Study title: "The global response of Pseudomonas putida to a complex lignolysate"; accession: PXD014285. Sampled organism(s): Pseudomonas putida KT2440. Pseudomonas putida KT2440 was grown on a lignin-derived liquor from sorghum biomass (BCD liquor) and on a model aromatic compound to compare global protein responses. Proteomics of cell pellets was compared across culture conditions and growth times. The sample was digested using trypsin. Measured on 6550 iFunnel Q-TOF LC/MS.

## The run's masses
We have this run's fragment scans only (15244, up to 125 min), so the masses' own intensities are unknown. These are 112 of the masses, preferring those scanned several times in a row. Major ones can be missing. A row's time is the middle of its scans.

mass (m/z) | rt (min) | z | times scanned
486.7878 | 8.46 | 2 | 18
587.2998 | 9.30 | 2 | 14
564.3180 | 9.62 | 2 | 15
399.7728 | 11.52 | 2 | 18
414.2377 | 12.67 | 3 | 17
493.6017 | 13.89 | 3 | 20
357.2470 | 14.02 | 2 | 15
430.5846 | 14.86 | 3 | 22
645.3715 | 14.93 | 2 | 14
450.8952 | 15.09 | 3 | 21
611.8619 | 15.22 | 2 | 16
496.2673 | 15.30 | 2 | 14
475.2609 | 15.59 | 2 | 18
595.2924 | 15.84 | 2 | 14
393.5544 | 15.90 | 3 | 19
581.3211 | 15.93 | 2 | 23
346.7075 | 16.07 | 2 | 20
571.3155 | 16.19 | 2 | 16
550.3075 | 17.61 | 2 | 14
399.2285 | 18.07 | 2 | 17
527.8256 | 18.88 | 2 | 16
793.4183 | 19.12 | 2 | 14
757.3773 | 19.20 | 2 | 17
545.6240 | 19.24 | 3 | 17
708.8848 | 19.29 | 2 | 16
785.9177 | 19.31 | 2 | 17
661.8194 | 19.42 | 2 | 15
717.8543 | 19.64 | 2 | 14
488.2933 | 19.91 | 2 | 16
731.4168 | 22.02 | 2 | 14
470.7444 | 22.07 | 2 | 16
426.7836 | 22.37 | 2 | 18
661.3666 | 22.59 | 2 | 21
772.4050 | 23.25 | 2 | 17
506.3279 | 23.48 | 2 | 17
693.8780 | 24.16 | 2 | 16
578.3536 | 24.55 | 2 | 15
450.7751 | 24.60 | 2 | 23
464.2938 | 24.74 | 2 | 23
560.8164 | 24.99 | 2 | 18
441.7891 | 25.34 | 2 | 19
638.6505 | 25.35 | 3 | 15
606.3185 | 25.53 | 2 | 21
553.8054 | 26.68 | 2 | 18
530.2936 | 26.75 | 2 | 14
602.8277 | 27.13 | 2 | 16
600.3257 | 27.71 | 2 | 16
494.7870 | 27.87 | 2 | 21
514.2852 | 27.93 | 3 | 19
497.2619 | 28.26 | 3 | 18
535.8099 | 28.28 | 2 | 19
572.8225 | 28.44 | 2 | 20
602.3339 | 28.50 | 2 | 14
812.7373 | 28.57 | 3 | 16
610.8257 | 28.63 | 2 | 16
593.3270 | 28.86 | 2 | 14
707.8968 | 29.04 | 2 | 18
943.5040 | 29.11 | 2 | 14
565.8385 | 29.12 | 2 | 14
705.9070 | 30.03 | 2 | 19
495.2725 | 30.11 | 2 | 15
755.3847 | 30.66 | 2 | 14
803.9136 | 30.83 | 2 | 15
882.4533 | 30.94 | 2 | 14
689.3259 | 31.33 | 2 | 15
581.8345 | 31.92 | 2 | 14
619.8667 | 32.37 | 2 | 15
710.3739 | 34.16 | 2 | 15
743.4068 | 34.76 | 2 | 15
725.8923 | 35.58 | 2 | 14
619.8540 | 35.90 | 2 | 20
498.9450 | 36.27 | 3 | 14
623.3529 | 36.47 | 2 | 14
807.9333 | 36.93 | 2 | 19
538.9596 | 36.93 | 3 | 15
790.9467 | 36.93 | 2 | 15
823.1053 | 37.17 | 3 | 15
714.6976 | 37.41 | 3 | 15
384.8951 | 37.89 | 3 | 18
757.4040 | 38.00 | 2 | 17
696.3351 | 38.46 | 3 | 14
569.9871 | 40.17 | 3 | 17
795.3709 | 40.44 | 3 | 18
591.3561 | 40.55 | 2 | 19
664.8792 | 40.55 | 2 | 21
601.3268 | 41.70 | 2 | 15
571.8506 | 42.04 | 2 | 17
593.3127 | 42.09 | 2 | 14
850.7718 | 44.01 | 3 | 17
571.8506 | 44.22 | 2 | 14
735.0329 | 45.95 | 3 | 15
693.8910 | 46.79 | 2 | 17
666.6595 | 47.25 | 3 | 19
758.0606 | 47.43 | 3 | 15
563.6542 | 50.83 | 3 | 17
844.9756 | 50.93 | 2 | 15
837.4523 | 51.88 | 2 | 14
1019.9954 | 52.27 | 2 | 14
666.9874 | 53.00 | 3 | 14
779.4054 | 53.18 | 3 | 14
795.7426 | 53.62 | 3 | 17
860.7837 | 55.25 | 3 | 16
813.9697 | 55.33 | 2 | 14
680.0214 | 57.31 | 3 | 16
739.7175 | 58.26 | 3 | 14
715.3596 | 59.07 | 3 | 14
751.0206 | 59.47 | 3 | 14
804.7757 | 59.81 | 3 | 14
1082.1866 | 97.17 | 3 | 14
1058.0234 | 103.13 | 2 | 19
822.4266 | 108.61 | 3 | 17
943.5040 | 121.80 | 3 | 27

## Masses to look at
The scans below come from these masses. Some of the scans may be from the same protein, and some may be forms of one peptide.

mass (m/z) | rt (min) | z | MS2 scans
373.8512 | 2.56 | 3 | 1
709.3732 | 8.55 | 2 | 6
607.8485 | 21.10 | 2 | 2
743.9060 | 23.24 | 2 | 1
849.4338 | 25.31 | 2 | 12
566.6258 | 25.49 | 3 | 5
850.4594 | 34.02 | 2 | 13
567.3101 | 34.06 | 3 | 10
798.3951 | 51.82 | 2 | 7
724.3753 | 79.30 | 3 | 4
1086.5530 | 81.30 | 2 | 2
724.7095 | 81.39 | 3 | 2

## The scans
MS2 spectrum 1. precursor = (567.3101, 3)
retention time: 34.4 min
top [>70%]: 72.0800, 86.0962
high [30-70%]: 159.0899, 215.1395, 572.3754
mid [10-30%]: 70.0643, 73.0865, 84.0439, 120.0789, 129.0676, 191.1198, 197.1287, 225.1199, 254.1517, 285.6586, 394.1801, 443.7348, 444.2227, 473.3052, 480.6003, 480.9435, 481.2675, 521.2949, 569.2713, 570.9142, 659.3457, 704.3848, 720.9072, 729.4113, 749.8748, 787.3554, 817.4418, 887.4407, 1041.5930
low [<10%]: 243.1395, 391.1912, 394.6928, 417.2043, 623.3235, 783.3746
Possible peptides:
1. EIPTFAPGDTVVVQVK	90%
Identified fragments:
| m/z | ion |
|---|---|
| 473.3052 | y4 |
| 572.3754 | y5 |
| 1041.5930 | y10 |
| 521.2949 | y10 2+ |
| 729.4113 | y14 2+ |
| 659.3457 | b6 |
| 225.1199 | b2-H2O |
| 215.1395 | a2 |
| 70.0643 | imm(P) |
| 72.0800 | imm(V) |
| 84.0439 | imm(E-H2O) |
| 86.0962 | imm(L/I) |
| 120.0789 | imm(F) |

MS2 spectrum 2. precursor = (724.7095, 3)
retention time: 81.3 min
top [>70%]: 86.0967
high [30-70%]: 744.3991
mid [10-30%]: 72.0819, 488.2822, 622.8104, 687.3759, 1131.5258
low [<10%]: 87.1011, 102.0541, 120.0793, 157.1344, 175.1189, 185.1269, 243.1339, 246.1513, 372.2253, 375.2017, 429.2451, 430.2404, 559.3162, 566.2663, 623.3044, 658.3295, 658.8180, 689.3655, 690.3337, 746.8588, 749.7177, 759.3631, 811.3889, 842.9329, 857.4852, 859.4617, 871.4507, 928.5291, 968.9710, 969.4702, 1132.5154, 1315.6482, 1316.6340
Possible peptides:
1. IN(deam)GITEEIMEIALGQALEAR	90%
Identified fragments:
| m/z | ion |
|---|---|
| 175.1189 | y1 |
| 246.1513 | y2 |
| 375.2017 | y3 |
| 488.2822 | y4 |
| 559.3162 | y5 |
| 687.3759 | y6 |
| 744.3991 | y7 |
| 857.4852 | y8 |
| 429.2451 | y8 2+ |
| 928.5291 | y9 |
| 871.4507 | b8 |
| 1131.5258 | b10 |
| 1315.6482 | b12 |
| 157.1344 | internal-IA-CO |
| 185.1269 | internal-IA |
| 243.1339 | internal-EI |
| 86.0967 | imm(L/I) |
| 102.0541 | imm(E) |
| 87.1011 | imm(L/I) M+1 |

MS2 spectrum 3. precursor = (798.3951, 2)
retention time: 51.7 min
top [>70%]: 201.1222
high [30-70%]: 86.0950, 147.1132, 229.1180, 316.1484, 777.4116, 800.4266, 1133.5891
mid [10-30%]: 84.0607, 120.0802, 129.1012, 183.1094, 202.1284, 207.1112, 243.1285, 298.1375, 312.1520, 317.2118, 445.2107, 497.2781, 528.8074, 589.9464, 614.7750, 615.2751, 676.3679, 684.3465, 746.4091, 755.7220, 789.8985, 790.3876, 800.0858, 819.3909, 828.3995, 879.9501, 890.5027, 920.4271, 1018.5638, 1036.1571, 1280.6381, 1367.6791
Possible peptides:
1. DLSFDQITTEWLK	99%
Identified fragments:
| m/z | ion |
|---|---|
| 147.1132 | y1 |
| 676.3679 | y5 |
| 777.4116 | y6 |
| 890.5027 | y7 |
| 1018.5638 | y8 |
| 1133.5891 | y9 |
| 1280.6381 | y10 |
| 1367.6791 | y11 |
| 684.3465 | y11 2+ |
| 229.1180 | b2 |
| 316.1484 | b3 |
| 819.3909 | b7 |
| 920.4271 | b8 |
| 129.1012 | y1-H2O |
| 298.1375 | b3-H2O |
| 445.2107 | b4-H2O |
| 201.1222 | a2 |
| 789.8985 | precursor-NH3 2+ |
| 86.0950 | imm(L/I) |
| 120.0802 | imm(F) |

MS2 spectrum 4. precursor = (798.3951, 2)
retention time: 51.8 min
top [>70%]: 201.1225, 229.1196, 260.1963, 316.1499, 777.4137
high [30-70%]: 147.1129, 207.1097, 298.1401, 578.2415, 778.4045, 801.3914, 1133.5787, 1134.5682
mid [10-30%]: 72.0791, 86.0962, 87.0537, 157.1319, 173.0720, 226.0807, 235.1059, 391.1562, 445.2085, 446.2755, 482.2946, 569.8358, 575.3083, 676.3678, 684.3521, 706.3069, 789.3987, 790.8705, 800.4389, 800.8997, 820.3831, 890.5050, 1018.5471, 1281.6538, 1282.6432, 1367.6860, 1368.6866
The same precursor as scan 3 and at about the same time. The peaks in common include scan 3's y1, y5, y6, y7, y8, y9, y11 and y11 2+.
Possible peptides:
1. DLSFDQITTEWLK	99%
Identified fragments:
| m/z | ion |
|---|---|
| 147.1129 | y1 |
| 260.1963 | y2 |
| 446.2755 | y3 |
| 575.3083 | y4 |
| 676.3678 | y5 |
| 777.4137 | y6 |
| 890.5050 | y7 |
| 1018.5471 | y8 |
| 1133.5787 | y9 |
| 1367.6860 | y11 |
| 684.3521 | y11 2+ |
| 229.1196 | b2 |
| 316.1499 | b3 |
| 578.2415 | b5 |
| 706.3069 | b6 |
| 298.1401 | b3-H2O |
| 445.2085 | b4-H2O |
| 801.3914 | b7-H2O |
| 201.1225 | a2 |
| 789.3987 | precursor-H2O 2+ |
| 235.1059 | internal-SF |
| 86.0962 | imm(L/I) |
| 1368.6866 | y11 M+1 |

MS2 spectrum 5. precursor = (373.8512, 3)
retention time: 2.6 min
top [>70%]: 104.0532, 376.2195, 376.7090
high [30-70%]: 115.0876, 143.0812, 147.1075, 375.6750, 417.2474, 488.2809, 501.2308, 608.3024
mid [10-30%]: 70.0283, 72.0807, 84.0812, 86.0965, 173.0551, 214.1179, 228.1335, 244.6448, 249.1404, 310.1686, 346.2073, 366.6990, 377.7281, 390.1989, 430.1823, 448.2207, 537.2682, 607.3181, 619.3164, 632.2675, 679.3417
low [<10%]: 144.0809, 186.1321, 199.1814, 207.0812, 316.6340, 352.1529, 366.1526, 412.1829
Possible peptides:
1. AESAAAMAEIR	45%
Identified fragments:
| m/z | ion |
|---|---|
| 417.2474 | y3 |
| 488.2809 | y4 |
| 244.6448 | y4 2+ |
| 619.3164 | y5 |
| 310.1686 | y5 2+ |
| 501.2308 | b6 |
| 632.2675 | b7 |
| 412.1829 | b5-H2O |
| 214.1179 | internal-AAA |
| 86.0965 | imm(L/I) |
| 104.0532 | imm(M) |

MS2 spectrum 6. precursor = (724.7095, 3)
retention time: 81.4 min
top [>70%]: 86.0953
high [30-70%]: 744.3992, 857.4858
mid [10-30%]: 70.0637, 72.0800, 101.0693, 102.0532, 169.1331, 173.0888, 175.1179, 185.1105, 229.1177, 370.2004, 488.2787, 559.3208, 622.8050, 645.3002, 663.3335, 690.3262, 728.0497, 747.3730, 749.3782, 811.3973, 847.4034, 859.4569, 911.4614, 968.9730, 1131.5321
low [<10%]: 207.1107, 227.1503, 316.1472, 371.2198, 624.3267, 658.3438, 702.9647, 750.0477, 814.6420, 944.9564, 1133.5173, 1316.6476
The same precursor as scan 2 and at about the same time. Recurring here: that scan's b10, y1, y4, y5, y7 and y8.
Possible peptides:
1. IN(deam)GITEEIMEIALGQALEAR	85%
Identified fragments:
| m/z | ion |
|---|---|
| 175.1179 | y1 |
| 488.2787 | y4 |
| 559.3208 | y5 |
| 744.3992 | y7 |
| 857.4858 | y8 |
| 229.1177 | b2 |
| 1131.5321 | b10 |
| 86.0953 | imm(L/I) |
| 101.0693 | imm(Q) |

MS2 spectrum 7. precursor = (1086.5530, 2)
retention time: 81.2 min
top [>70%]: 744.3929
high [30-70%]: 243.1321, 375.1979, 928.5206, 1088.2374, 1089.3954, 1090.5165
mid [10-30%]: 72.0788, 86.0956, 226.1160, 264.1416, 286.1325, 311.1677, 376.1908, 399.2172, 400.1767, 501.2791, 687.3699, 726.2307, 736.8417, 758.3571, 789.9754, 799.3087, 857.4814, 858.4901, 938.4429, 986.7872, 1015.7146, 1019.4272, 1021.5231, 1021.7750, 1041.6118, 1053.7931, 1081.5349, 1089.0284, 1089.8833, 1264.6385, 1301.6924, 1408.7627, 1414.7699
Same neutral mass as scan 2, at another charge and at about the same time. The peaks in common include scan 2's y3, y6, y7, y8 and y9.
Possible peptides:
1. IN(deam)GITEEIMEIALGQALEAR	85%
Identified fragments:
| m/z | ion |
|---|---|
| 375.1979 | y3 |
| 687.3699 | y6 |
| 744.3929 | y7 |
| 857.4814 | y8 |
| 928.5206 | y9 |
| 1041.6118 | y10 |
| 1301.6924 | y12 |
| 1414.7699 | y13 |
| 399.2172 | b4 |
| 758.3571 | b7 |
| 1021.5231 | y19-NH3 2+ |
| 86.0956 | imm(L/I) |

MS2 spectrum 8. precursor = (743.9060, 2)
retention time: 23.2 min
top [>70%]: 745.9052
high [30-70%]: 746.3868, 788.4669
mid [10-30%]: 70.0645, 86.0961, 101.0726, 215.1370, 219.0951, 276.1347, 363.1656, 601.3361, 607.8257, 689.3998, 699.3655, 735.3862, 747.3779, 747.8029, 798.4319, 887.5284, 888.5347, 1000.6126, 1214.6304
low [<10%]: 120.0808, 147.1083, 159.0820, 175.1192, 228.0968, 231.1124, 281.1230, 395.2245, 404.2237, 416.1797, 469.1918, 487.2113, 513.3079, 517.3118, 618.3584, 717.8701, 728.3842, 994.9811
Possible peptides:
1. GETQALVVATLGTAR	99%
Identified fragments:
| m/z | ion |
|---|---|
| 175.1192 | y1 |
| 404.2237 | y4 |
| 517.3118 | y5 |
| 618.3584 | y6 |
| 689.3998 | y7 |
| 788.4669 | y8 |
| 887.5284 | y9 |
| 1000.6126 | y10 |
| 416.1797 | b4 |
| 487.2113 | b5 |
| 699.3655 | b7 |
| 798.4319 | b8 |
| 601.3361 | y6-NH3 |
| 86.0961 | imm(L/I) |
| 888.5347 | y9 M+1 |

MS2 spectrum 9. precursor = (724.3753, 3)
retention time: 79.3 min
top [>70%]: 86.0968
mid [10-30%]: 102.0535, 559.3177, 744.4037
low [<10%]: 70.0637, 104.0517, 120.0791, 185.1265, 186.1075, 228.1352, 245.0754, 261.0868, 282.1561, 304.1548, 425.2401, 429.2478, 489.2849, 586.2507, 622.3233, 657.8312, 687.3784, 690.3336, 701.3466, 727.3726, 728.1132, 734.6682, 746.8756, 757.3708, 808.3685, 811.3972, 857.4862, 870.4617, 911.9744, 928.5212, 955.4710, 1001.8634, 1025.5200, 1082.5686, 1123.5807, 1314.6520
Compared with scan 7, the neutral mass is about 0.99 Da lighter. The peaks in common include scan 7's y6, y7, y8 and y9. Moved by the same mass: that scan's b7 to 757.3708.
Possible peptides:
1. INGITEEIMEIALGQALEAR	90%
Identified fragments:
| m/z | ion |
|---|---|
| 559.3177 | y5 |
| 687.3784 | y6 |
| 744.4037 | y7 |
| 857.4862 | y8 |
| 429.2478 | y8 2+ |
| 928.5212 | y9 |
| 228.1352 | b2 |
| 757.3708 | b7 |
| 870.4617 | b8 |
| 1314.6520 | b12 |
| 727.3726 | y7-NH3 |
| 86.0968 | imm(L/I) |
| 104.0517 | imm(M) |

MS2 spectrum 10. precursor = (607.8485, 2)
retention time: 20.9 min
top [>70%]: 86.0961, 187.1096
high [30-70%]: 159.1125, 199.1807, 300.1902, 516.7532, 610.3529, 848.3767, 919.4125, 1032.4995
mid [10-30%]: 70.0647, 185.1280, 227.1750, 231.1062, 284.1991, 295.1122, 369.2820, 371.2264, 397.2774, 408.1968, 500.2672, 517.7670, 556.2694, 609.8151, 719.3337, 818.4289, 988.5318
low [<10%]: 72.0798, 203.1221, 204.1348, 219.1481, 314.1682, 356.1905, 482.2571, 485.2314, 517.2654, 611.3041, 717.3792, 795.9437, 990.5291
Possible peptides:
1. ILGITAEAEIGK	90%
Identified fragments:
| m/z | ion |
|---|---|
| 204.1348 | y2 |
| 717.3792 | y7 |
| 818.4289 | y8 |
| 988.5318 | y10 |
| 227.1750 | b2 |
| 284.1991 | b3 |
| 397.2774 | b4 |
| 187.1096 | y2-NH3 |
| 300.1902 | y3-NH3 |
| 500.2672 | y5-NH3 |
| 199.1807 | a2 |
| 86.0961 | imm(L/I) |

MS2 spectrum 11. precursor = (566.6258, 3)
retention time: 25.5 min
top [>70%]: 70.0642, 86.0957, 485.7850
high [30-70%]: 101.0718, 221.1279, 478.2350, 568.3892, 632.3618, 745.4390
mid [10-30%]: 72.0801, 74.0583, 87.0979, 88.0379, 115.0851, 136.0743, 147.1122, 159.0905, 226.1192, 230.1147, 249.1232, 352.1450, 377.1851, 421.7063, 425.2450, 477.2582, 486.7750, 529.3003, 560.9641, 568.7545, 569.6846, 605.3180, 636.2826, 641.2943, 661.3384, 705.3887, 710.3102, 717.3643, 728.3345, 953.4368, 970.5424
Possible peptides:
1. TFQTYSPQIDSLAVK	99%
Identified fragments:
| m/z | ion |
|---|---|
| 147.1122 | y1 |
| 632.3618 | y6 |
| 745.4390 | y7 |
| 970.5424 | y9 |
| 485.7850 | y9 2+ |
| 529.3003 | y10 2+ |
| 249.1232 | b2 |
| 377.1851 | b3 |
| 478.2350 | b4 |
| 641.2943 | b5 |
| 728.3345 | b6 |
| 953.4368 | b8 |
| 710.3102 | b6-H2O |
| 221.1279 | a2 |
| 560.9641 | precursor-NH3 3+ |
| 226.1192 | internal-PQ |
| 230.1147 | internal-QT |
| 70.0642 | imm(P) |
| 72.0801 | imm(V) |
| 86.0957 | imm(L/I) |
| 101.0718 | imm(Q) |
| 136.0743 | imm(Y) |
| 87.0979 | imm(L/I) M+1 |

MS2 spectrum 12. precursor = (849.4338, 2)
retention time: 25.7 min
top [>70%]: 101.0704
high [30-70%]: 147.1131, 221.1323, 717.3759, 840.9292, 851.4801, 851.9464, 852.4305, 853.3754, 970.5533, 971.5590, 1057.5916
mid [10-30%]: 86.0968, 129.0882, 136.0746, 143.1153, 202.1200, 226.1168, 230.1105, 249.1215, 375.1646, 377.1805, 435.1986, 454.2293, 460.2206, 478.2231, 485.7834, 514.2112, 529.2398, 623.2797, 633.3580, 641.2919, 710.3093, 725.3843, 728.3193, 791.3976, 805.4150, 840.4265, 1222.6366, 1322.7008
Same neutral mass as scan 11, at another charge and at about the same time. The peaks in common include scan 11's b2, b3, b4, b5, b6, y1, y9 and y9 2+.
Possible peptides:
1. TFQTYSPQIDSLAVK	90%
Identified fragments:
| m/z | ion |
|---|---|
| 147.1131 | y1 |
| 970.5533 | y9 |
| 485.7834 | y9 2+ |
| 1057.5916 | y10 |
| 725.3843 | y13 2+ |
| 249.1215 | b2 |
| 377.1805 | b3 |
| 478.2231 | b4 |
| 641.2919 | b5 |
| 728.3193 | b6 |
| 460.2206 | b4-H2O |
| 623.2797 | b5-H2O |
| 710.3093 | b6-H2O |
| 221.1323 | a2 |
| 840.4265 | precursor-H2O 2+ |
| 840.9292 | precursor-NH3 2+ |
| 226.1168 | internal-PQ |
| 454.2293 | internal-PQID |
| 86.0968 | imm(L/I) |
| 101.0704 | imm(Q) |
| 136.0746 | imm(Y) |

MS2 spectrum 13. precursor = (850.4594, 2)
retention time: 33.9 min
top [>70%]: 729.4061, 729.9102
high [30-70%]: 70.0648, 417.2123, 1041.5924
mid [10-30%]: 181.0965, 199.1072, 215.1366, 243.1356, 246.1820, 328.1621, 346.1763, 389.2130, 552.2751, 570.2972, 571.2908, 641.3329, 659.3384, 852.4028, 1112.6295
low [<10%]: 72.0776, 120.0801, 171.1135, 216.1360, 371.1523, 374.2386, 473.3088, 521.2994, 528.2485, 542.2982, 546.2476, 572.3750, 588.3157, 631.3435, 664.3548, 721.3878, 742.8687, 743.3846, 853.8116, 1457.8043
Same neutral mass as scan 1, at another charge and at about the same time. Recurring here: scan 1's b6, y4, y5, y10, y10 2+ and y14 2+.
Possible peptides:
1. EIPTFAPGDTVVVQVK	90%
Identified fragments:
| m/z | ion |
|---|---|
| 246.1820 | y2 |
| 374.2386 | y3 |
| 473.3088 | y4 |
| 572.3750 | y5 |
| 1041.5924 | y10 |
| 521.2994 | y10 2+ |
| 1112.6295 | y11 |
| 1457.8043 | y14 |
| 729.4061 | y14 2+ |
| 243.1356 | b2 |
| 659.3384 | b6 |
| 570.2972 | b5-H2O |
| 641.3329 | b6-H2O |
| 215.1366 | a2 |
| 631.3435 | a6 |
| 171.1135 | internal-PT-CO |
| 181.0965 | internal-PT-H2O |
| 199.1072 | internal-PT |
| 346.1763 | internal-PTF |
| 417.2123 | internal-PTFA |
| 571.2908 | internal-PTFAPG |
| 70.0648 | imm(P) |
| 120.0801 | imm(F) |
| 729.9102 | y14 2+ M+1 |

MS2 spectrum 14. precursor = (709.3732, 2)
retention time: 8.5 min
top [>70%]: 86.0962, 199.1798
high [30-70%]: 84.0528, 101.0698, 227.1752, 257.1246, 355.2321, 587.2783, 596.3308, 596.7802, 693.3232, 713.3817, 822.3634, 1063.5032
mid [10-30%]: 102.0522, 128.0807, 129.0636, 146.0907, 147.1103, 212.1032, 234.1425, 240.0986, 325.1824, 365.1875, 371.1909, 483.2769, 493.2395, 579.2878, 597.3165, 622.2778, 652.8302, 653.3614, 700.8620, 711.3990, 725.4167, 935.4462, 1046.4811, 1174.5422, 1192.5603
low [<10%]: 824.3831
Possible peptides:
1. IIQQLEAEQMSK	45%
2. IIQQIEAEQMSK	45%
Identified fragments, assuming the first:
| m/z | ion |
|---|---|
| 147.1103 | y1 |
| 234.1425 | y2 |
| 365.1875 | y3 |
| 493.2395 | y4 |
| 622.2778 | y5 |
| 693.3232 | y6 |
| 822.3634 | y7 |
| 935.4462 | y8 |
| 1063.5032 | y9 |
| 652.8302 | y11 2+ |
| 227.1752 | b2 |
| 355.2321 | b3 |
| 725.4167 | b6 |
| 1046.4811 | y9-NH3 |
| 1174.5422 | y10-NH3 |
| 587.2783 | y10-H2O 2+ |
| 199.1798 | a2 |
| 700.8620 | precursor-NH3 2+ |
| 257.1246 | internal-QQ |
| 371.1909 | internal-QLE |
| 86.0962 | imm(L/I) |
| 101.0698 | imm(Q) |

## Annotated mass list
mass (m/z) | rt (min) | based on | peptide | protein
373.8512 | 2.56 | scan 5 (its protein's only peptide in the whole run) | AESAAAMAEIR (only a guess) | Lipoprotein (A0A9X8EJ78), if the peptide is right (rests on one peptide)
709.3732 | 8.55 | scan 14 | IIQQLEAEQMSK (I or L uncertain) | rplS
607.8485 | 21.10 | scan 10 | ILGITAEAEIGK | pnp
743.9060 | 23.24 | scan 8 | GETQALVVATLGTAR | pnp
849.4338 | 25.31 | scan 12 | TFQTYSPQIDSLAVK | rplS
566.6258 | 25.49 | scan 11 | TFQTYSPQIDSLAVK | rplS
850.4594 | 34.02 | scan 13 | EIPTFAPGDTVVVQVK | rplS
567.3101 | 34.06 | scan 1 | EIPTFAPGDTVVVQVK | rplS
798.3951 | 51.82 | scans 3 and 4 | DLSFDQITTEWLK | Helicase HerA central domain-containing protein (Q88EL4)
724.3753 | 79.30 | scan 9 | INGITEEIMEIALGQALEAR | pnp
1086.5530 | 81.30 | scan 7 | IN(deam)GITEEIMEIALGQALEAR | pnp
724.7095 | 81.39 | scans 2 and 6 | IN(deam)GITEEIMEIALGQALEAR | pnp

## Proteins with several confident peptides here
- Scans 1, 11, 12, 13 and 14: 3 peptides of Large ribosomal subunit protein bL19 (rplS, Q88MV3). These scans cover residues 5-32 and 74-88 of its 116 residues.
- Scans 2, 6, 7, 8, 9 and 10: 3 peptides of Polyribonucleotide nucleotidyltransferase (pnp, Q88DW0). These scans cover residues 347-361, 512-531 and 613-624 of its 701 residues.